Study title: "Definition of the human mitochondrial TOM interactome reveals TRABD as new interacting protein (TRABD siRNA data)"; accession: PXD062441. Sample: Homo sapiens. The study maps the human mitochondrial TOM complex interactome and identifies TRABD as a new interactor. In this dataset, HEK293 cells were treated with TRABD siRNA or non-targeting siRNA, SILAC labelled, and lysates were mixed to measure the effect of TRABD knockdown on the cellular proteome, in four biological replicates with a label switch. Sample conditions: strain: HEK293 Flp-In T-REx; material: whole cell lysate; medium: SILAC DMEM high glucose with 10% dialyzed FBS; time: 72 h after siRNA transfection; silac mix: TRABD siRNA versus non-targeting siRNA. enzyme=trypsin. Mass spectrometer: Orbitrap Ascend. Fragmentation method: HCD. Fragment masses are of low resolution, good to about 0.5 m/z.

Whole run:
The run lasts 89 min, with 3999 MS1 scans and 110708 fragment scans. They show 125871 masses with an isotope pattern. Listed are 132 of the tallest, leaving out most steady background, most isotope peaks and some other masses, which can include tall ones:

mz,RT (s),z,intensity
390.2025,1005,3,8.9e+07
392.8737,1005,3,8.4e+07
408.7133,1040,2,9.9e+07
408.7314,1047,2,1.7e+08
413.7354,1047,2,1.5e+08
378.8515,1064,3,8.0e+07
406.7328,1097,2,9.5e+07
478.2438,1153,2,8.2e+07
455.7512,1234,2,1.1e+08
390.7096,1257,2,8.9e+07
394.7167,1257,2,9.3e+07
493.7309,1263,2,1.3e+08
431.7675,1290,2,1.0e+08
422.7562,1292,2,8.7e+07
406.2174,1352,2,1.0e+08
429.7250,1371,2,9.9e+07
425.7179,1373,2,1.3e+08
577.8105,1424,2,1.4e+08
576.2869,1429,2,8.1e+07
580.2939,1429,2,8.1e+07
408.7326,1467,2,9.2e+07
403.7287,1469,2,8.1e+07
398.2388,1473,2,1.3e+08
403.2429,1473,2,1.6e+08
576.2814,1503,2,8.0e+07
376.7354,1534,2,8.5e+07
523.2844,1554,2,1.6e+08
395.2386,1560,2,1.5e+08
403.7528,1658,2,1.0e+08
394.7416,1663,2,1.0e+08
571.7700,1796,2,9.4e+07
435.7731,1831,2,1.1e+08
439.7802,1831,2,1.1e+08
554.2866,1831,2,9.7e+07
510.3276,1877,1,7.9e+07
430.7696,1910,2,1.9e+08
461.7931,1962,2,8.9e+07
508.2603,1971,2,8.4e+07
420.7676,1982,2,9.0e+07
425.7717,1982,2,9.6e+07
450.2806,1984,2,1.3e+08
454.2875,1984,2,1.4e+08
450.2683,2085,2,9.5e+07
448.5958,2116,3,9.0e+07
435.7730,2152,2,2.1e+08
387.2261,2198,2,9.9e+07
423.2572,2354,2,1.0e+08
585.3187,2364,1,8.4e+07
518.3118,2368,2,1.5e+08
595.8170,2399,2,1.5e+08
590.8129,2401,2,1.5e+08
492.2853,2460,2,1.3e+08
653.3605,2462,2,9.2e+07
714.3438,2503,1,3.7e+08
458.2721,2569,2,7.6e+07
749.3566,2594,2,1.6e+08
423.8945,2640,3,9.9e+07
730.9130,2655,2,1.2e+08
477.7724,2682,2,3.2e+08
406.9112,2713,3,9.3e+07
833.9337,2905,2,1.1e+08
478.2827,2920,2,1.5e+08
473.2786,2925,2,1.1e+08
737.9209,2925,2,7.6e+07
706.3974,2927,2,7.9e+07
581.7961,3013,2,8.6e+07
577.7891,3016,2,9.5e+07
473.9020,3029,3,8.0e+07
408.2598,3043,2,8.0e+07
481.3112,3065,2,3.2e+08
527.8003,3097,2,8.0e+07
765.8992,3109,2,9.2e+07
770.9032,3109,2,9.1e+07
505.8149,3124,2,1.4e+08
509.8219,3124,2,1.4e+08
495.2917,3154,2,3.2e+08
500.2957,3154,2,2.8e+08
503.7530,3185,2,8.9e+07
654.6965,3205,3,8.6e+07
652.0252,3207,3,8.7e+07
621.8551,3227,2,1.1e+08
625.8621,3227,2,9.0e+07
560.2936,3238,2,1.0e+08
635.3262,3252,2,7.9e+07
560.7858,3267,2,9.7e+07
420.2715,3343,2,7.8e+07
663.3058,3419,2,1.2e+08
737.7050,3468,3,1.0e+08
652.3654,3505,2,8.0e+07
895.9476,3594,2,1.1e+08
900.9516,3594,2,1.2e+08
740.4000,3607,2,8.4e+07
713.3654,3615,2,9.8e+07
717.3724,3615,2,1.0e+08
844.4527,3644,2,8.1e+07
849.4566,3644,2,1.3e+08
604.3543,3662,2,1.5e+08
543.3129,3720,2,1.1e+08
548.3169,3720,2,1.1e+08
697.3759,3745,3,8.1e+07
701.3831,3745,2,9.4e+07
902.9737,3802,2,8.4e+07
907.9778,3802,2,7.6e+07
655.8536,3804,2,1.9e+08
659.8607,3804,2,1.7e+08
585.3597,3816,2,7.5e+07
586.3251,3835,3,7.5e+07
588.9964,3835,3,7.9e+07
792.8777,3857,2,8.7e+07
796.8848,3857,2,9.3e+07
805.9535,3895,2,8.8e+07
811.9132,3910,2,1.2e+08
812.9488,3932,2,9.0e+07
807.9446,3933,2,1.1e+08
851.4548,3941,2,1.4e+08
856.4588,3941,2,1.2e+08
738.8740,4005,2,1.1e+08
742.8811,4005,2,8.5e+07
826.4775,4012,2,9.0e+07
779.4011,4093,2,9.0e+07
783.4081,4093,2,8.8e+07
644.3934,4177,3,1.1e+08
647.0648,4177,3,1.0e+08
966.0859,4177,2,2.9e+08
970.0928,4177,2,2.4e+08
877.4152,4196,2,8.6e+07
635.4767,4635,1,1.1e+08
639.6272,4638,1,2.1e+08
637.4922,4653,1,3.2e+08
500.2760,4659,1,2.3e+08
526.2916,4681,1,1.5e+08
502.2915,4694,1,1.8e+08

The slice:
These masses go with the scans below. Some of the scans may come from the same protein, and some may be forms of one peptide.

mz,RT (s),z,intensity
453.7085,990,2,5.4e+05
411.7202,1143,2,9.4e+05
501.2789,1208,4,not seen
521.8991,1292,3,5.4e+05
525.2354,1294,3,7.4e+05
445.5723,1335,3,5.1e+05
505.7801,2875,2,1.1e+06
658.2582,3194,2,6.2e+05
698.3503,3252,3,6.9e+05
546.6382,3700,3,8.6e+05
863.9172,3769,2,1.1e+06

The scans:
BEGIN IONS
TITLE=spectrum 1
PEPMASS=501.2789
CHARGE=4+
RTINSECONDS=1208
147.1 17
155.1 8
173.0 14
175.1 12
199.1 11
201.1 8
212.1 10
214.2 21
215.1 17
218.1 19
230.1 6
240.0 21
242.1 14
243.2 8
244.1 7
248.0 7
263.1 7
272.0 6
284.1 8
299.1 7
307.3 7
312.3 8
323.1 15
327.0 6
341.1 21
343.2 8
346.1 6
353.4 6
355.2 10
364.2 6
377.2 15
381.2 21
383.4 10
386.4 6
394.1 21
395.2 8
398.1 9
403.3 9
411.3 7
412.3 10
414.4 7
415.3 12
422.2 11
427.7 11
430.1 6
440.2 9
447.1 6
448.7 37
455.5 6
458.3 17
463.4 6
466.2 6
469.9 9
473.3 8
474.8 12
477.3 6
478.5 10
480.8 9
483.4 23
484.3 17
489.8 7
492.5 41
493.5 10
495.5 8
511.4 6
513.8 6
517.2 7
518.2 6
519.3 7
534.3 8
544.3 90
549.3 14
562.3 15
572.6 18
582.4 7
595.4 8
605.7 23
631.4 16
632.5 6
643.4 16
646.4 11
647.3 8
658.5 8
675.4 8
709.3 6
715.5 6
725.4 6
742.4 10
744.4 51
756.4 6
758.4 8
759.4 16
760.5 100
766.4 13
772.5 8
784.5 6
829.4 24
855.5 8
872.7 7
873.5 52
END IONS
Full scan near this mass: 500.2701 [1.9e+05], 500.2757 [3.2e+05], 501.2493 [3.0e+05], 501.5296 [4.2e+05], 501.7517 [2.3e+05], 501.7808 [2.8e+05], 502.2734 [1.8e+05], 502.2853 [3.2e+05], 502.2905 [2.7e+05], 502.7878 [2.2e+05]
Peak assignments:
m/z 242.1: y2
m/z 760.5: y6
m/z 873.5: y7
m/z 744.4: y13 2+
m/z 772.5: y14 2+
m/z 448.7: b9 2+
m/z 855.5: y7-H2O
m/z 199.1: b2-H2O
Putative peptide: SELEGLGPLK(+8)PILEEFGR(+10)
Assignment confidence: likely

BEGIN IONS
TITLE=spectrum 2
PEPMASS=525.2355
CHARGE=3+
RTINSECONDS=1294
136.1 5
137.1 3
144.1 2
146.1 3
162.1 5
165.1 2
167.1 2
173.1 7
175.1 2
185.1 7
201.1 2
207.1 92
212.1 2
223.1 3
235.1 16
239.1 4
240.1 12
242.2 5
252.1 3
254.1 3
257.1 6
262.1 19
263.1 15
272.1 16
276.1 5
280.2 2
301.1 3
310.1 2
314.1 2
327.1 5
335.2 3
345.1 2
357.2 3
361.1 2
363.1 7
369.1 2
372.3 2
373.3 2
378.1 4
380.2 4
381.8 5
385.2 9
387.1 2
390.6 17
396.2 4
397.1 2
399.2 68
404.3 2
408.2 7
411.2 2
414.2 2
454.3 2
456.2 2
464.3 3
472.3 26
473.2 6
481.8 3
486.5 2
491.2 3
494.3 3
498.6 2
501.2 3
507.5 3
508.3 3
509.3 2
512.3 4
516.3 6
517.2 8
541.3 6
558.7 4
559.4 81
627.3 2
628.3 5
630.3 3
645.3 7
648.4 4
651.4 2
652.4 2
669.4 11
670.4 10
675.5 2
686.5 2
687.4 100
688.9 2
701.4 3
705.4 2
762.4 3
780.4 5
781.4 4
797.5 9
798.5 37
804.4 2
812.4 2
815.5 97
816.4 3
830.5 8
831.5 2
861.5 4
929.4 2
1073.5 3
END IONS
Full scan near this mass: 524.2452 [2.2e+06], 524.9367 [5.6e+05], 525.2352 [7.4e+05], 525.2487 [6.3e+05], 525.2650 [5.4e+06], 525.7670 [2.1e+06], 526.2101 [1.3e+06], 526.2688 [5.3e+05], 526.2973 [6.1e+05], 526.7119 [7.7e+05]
Peak assignments:
m/z 185.1: y1
m/z 242.2: y2
m/z 357.2: y3
m/z 517.2: y4
m/z 645.3: y5
m/z 1073.5: y9
m/z 687.4: y11 2+
m/z 201.1: b2
m/z 501.2: b4
m/z 701.4: b6
m/z 830.5: b7
m/z 173.1: a2
m/z 136.1: imm. Y
m/z 831.5: b7 isotope
Putative peptide: TVYHAEEVQC(cam)DGR(+10)
Assignment confidence: very likely

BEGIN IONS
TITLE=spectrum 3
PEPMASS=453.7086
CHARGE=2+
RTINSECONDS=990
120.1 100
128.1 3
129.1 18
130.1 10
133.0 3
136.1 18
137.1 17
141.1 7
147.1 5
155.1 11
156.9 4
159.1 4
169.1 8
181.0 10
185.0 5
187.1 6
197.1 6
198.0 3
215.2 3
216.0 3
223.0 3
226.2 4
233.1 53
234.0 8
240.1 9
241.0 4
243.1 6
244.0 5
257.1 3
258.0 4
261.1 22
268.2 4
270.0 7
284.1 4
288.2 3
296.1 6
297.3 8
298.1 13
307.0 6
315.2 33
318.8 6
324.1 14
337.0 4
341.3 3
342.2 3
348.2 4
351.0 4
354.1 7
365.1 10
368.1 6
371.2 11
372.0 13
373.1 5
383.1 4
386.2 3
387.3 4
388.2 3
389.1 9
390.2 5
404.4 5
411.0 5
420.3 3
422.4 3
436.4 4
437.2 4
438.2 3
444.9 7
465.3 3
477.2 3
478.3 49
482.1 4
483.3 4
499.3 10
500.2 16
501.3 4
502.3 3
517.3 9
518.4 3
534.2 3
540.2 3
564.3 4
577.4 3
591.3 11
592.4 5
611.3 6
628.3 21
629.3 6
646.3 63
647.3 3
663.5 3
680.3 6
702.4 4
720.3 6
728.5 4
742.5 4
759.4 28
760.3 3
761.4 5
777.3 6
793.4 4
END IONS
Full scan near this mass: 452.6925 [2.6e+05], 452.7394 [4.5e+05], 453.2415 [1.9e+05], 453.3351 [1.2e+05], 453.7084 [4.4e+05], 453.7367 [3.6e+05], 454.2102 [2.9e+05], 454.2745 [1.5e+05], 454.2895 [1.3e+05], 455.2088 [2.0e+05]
Peak assignments:
m/z 155.1: y1
m/z 315.2: y2
m/z 478.3: y3
m/z 591.3: y4
m/z 720.3: y5
m/z 777.3: y6
m/z 187.1: b2
m/z 759.4: y6-H2O
m/z 169.1: b2-H2O
m/z 159.1: a2
m/z 288.2: a3
m/z 298.1: b3-H2O or y2-NH3
m/z 136.1: imm. Y
Putative peptide: EGEIYC(cam)K(+8)
Assignment confidence: near certain

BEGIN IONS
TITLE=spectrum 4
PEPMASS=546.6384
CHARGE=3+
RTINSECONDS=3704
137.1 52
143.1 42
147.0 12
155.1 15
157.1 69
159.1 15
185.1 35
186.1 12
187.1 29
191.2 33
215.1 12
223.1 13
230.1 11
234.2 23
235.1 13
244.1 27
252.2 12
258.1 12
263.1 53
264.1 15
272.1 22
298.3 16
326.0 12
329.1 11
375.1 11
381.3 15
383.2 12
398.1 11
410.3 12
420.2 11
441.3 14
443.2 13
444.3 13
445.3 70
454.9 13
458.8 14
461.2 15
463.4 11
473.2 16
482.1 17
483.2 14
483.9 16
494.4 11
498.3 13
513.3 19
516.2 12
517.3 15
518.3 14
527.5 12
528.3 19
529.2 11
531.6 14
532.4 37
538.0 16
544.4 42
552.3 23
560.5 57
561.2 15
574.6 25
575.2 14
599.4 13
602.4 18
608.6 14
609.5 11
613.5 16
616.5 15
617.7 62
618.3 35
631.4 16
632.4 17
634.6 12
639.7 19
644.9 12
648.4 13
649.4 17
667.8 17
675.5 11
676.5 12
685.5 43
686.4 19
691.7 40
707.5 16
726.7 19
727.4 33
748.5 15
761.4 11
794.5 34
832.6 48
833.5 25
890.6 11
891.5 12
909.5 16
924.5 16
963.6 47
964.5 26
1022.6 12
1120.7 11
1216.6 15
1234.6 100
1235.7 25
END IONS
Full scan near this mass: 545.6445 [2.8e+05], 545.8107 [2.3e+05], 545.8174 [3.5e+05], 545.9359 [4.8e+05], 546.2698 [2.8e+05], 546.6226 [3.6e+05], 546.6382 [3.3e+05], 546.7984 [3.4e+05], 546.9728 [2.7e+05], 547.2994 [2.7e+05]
Peak assignments:
m/z 185.1: y1
m/z 298.3: y2
m/z 445.3: y3
m/z 544.4: y4
m/z 707.5: y5
m/z 794.5: y6
m/z 909.5: y7
m/z 1022.6: y8
m/z 1234.6: y10
m/z 617.7: y10 2+
m/z 727.4: b13 2+
m/z 143.1: a2
m/z 1235.7: y10 isotope
Putative peptide: AVPK(+8)PDLDSYVFLR(+10)
Assignment confidence: near certain

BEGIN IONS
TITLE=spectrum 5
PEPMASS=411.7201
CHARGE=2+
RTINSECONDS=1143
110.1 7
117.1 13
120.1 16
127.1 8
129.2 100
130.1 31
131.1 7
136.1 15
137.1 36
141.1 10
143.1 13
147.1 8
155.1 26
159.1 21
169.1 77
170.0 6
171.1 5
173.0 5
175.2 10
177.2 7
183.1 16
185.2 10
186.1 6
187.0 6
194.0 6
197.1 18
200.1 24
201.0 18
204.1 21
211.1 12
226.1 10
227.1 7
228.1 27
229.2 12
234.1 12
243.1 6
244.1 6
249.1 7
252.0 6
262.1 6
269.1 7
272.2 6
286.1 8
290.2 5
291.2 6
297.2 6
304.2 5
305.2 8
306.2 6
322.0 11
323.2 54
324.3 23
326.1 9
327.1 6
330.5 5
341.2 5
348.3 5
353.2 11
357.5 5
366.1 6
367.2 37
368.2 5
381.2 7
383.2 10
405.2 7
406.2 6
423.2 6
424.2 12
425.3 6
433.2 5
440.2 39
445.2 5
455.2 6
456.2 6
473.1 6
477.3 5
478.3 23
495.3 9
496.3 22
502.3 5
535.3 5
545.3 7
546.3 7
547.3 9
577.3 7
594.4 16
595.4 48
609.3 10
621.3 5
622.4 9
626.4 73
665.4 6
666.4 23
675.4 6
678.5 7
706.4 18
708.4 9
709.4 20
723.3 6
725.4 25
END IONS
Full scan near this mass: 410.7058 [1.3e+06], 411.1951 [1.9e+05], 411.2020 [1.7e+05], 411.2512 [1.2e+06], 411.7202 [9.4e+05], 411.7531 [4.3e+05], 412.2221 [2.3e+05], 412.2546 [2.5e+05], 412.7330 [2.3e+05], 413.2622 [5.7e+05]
Peak assignments:
m/z 155.1: y1
m/z 269.1: y2
m/z 326.1: y3
m/z 440.2: y5
m/z 626.4: y6
m/z 725.4: y7
m/z 197.1: b2
m/z 137.1: y1-H2O
m/z 609.3: y6-NH3
m/z 708.4: y7-NH3
m/z 169.1: a2
m/z 383.2: b3 or y4
m/z 159.1: imm. W
Putative peptide: PVWGGGNK(+8)
Assignment confidence: near certain

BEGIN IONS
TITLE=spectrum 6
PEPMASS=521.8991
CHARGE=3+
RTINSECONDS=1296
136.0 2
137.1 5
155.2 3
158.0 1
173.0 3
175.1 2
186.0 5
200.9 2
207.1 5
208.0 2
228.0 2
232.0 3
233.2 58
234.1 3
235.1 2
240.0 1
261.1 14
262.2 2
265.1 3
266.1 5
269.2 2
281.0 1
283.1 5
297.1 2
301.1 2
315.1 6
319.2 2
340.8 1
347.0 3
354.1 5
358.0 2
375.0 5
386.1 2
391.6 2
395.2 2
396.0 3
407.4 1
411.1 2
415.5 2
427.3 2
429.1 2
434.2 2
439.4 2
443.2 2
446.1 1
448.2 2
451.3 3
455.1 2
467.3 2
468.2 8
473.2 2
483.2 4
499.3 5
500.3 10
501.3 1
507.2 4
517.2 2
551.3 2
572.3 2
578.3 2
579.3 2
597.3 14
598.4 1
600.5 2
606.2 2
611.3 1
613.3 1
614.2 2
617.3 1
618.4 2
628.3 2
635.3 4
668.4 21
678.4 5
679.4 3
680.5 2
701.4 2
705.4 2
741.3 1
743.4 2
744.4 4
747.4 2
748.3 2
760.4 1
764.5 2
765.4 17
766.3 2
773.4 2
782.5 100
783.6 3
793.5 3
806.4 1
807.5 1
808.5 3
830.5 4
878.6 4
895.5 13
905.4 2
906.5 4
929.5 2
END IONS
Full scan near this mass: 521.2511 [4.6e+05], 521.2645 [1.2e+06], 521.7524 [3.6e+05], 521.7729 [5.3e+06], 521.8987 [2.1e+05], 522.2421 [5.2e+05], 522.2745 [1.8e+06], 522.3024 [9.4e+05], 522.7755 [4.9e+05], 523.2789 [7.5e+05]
Compared with scan 2, the neutral mass is about 10.01 Da lighter. The peaks in common include scan 2's b6 and b7. Moved by the same mass: that scan's y2 to 232.0, y4 to 507.2, y5 to 635.3.
Peak assignments:
m/z 232.0: y2
m/z 507.2: y4
m/z 635.3: y5
m/z 701.4: b6
m/z 830.5: b7
m/z 929.5: b8
m/z 136.0: imm. Y
Putative peptide: TVYHAEEVQC(cam)DGR
Assignment confidence: very likely

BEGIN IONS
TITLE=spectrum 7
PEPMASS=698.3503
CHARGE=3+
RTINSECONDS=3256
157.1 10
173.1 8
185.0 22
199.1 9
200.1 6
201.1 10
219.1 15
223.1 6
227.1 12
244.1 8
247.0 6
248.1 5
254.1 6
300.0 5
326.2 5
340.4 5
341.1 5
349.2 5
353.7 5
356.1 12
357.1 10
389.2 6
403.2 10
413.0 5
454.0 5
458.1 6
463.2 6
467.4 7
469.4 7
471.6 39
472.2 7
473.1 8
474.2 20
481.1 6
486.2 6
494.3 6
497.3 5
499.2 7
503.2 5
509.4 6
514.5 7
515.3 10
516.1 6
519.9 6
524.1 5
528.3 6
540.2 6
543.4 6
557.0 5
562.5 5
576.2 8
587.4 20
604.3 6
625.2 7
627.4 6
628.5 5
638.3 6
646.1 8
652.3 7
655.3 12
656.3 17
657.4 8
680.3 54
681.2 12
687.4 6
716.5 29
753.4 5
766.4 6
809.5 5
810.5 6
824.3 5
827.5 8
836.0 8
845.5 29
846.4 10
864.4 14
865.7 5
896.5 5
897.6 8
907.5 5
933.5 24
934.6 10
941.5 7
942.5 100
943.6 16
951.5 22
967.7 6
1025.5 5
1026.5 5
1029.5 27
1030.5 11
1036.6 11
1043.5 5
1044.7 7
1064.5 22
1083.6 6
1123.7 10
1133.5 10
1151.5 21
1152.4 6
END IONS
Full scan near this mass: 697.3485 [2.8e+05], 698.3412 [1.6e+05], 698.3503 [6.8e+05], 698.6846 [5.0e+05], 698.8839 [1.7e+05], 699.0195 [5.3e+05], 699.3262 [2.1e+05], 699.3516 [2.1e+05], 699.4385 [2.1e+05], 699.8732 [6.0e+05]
Peak assignments:
m/z 185.0: y1
m/z 403.2: y3
m/z 474.2: y4
m/z 587.4: y5
m/z 716.5: y6
m/z 845.5: y7
m/z 942.5: y8
m/z 471.6: y8 2+
m/z 1029.5: y9
m/z 515.3: y9 2+
m/z 494.3: b4
m/z 680.3: b6
m/z 864.4: b8
m/z 951.5: b9
m/z 1064.5: b10
m/z 1151.5: b11
m/z 810.5: b15 2+
m/z 933.5: b9-H2O
m/z 1133.5: b11-H2O
m/z 681.2: b6 isotope
m/z 934.6: b9-H2O isotope
m/z 943.6: y8 isotope
m/z 1030.5: y9 isotope
m/z 1152.4: b11 isotope
Putative peptide: TR(+10)PEGEPSSLSPEELAFAR(+10)
Assignment confidence: near certain

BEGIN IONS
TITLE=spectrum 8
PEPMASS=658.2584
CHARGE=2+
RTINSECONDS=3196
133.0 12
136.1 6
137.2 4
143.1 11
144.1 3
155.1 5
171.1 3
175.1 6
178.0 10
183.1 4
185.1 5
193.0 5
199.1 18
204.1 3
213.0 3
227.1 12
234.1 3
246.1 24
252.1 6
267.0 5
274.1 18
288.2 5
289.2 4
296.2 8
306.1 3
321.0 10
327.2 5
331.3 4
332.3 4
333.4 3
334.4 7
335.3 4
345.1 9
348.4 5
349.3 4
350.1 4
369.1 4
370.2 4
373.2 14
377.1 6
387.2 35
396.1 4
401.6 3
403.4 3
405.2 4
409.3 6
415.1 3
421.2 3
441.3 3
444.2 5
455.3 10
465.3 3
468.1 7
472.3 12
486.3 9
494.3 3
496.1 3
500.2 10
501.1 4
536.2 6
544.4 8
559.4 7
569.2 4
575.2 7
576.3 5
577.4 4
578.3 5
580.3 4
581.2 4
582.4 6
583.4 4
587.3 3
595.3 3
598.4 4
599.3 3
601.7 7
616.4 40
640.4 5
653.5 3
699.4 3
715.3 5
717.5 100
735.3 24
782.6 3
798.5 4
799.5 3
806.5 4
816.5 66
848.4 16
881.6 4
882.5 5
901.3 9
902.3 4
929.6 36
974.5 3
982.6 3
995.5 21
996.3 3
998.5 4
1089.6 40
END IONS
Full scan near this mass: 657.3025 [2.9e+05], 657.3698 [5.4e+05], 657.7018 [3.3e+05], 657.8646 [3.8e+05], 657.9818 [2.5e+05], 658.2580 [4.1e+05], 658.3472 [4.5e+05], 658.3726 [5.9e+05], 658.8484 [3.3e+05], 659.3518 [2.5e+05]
Peak assignments:
m/z 185.1: y1
m/z 345.1: y2
m/z 444.2: y3
m/z 575.2: y4
m/z 735.3: y5
m/z 848.4: y6
m/z 995.5: y7
m/z 321.0: b2
m/z 468.1: b3
m/z 581.2: b4
m/z 327.2: y2-H2O
m/z 133.0: a1
m/z 996.3: y7 isotope
Putative peptide: C(cam)C(cam)FLC(cam)MVC(cam)R(+10)
Assignment confidence: very likely

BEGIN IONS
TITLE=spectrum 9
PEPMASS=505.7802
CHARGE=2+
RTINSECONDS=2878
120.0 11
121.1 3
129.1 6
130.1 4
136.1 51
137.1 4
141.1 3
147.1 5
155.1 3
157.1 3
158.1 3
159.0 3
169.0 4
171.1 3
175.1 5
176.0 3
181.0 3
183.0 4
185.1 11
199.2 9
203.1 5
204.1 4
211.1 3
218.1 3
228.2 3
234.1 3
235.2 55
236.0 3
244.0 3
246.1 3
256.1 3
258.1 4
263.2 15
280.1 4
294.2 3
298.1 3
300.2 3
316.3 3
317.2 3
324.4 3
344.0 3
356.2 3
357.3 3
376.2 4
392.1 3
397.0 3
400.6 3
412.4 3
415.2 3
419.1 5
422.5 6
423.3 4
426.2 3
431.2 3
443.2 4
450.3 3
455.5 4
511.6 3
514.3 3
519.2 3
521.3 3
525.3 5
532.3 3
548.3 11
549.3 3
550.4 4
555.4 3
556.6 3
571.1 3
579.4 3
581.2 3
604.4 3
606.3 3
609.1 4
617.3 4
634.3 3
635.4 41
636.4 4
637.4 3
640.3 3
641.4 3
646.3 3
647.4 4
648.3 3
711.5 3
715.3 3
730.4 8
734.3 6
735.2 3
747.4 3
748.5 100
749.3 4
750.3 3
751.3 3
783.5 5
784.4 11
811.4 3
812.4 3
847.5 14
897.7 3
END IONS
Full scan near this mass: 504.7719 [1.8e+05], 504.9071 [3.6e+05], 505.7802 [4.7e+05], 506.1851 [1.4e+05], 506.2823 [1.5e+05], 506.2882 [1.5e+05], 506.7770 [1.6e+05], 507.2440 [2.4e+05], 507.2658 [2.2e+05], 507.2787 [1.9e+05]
Peak assignments:
m/z 185.1: y1
m/z 548.3: y4
m/z 635.4: y5
m/z 748.5: y6
m/z 847.5: y7
m/z 263.2: b2
m/z 376.2: b3
m/z 550.4: b5
m/z 443.2: y3-H2O
m/z 730.4: y6-H2O
m/z 532.3: b5-H2O
m/z 235.2: a2
m/z 549.3: y4 isotope
m/z 636.4: y5 isotope
m/z 749.3: y6 isotope
Putative peptide: YVLSSYLR(+10)
Assignment confidence: near certain

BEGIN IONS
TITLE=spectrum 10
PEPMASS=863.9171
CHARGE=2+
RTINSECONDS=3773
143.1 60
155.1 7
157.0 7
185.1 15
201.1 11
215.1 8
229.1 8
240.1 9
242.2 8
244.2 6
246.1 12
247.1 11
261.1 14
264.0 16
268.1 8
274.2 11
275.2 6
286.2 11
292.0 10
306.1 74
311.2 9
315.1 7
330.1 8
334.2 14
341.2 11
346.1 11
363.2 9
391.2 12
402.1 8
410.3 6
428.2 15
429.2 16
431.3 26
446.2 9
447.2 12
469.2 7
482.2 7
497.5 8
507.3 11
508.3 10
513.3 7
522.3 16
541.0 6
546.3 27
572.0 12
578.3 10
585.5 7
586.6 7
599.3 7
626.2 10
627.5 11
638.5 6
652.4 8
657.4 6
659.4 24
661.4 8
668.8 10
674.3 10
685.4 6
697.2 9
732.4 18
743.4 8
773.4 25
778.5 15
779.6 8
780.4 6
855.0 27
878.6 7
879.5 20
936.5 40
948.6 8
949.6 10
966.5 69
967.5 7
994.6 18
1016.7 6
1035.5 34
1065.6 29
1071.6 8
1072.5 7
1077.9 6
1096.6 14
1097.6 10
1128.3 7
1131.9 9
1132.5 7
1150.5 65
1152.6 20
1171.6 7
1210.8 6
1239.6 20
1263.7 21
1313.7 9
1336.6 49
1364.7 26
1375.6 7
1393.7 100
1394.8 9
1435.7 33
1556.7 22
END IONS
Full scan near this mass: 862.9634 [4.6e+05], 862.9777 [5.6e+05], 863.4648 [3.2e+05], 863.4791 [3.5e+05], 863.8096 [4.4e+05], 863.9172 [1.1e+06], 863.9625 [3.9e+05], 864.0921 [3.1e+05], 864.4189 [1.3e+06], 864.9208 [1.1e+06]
Peak assignments:
m/z 185.1: y1
m/z 286.2: y2
m/z 659.4: y5
m/z 773.4: y6
m/z 936.5: y7
m/z 1035.5: y8
m/z 1150.5: y9
m/z 1263.7: y10
m/z 1364.7: y11
m/z 1435.7: y12
m/z 292.0: b2
m/z 363.2: b3
m/z 1132.5: y9-H2O
m/z 274.2: b2-H2O
m/z 346.1: b3-NH3
m/z 446.2: b4-H2O
m/z 447.2: b4-NH3
m/z 674.3: b6-H2O
m/z 855.0: prec-H2O 2+
Putative peptide: QYATLDVYNPFETR(+10)
Assignment confidence: near certain

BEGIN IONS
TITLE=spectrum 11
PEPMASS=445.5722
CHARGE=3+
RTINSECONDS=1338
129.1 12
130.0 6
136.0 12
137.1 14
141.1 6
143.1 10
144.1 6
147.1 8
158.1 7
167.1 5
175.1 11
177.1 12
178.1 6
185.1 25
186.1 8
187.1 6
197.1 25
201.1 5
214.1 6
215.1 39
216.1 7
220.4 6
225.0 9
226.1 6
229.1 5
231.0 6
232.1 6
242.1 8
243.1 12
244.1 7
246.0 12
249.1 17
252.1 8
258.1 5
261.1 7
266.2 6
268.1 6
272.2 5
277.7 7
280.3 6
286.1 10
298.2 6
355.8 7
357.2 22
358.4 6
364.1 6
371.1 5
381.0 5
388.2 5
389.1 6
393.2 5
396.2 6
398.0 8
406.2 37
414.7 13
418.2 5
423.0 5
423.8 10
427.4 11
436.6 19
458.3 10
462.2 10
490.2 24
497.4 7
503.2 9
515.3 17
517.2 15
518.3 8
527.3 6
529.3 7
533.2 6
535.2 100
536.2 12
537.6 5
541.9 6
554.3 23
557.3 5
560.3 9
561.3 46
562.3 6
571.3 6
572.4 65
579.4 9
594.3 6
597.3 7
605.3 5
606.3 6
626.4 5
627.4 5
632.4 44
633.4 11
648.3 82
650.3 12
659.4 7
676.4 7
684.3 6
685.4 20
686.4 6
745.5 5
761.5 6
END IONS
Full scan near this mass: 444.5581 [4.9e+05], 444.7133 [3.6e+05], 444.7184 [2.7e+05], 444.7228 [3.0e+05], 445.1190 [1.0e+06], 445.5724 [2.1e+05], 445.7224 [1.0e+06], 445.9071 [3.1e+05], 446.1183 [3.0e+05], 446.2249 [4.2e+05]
Peak assignments:
m/z 185.1: y1
m/z 286.1: y2
m/z 357.2: y3
m/z 458.3: y4
m/z 515.3: y5
m/z 572.4: y6
m/z 685.4: y7
m/z 414.7: y9 2+
m/z 243.1: b2
m/z 371.1: b3
m/z 579.4: b5
m/z 650.3: b6
m/z 554.3: y6-H2O
m/z 561.3: b5-H2O
m/z 632.4: b6-H2O
m/z 215.1: a2
m/z 490.2: b4-H2O or b10 2+
m/z 358.4: y3 isotope
m/z 633.4: b6-H2O isotope
m/z 686.4: y7 isotope
Putative peptide: ELQHAALGGTATR(+10)
Assignment confidence: near certain

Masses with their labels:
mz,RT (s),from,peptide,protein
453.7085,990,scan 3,EGEIYC(cam)K(+8),CSRP2
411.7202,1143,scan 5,PVWGGGNK(+8),CSRP2
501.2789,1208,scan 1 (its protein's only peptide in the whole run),SELEGLGPLK(+8)PILEEFGR(+10) (uncertain),"TSKS, if the peptide is right (rests on one peptide)"
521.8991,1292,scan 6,TVYHAEEVQC(cam)DGR,CSRP2
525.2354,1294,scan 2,TVYHAEEVQC(cam)DGR(+10),CSRP2
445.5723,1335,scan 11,ELQHAALGGTATR(+10),SCAMP3
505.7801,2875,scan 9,YVLSSYLR(+10),GINS4
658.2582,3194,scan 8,C(cam)C(cam)FLC(cam)MVC(cam)R(+10),CSRP2
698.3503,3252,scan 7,TR(+10)PEGEPSSLSPEELAFAR(+10),GINS4
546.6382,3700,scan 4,AVPK(+8)PDLDSYVFLR(+10),GINS4
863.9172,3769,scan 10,QYATLDVYNPFETR(+10),SCAMP3

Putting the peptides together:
- Scans 2, 3, 5, 6 and 8: 4 peptides of Cysteine and glycine-rich protein 2 (CSRP2, Q16527). These scans cover residues 2-9, 16-28, 33-41 and 162-168 of its 193 residues.
- Scans 4, 7 and 9: 3 peptides of DNA replication complex GINS protein SLD5 (GINS4, Q9BRT9). These scans cover residues 87-94, 113-131 and 161-174 of its 223 residues.
- Scans 10 and 11: 2 peptides of Secretory carrier-associated membrane protein 3 (SCAMP3, O14828). These scans cover residues 34-47 and 119-131 of its 347 residues.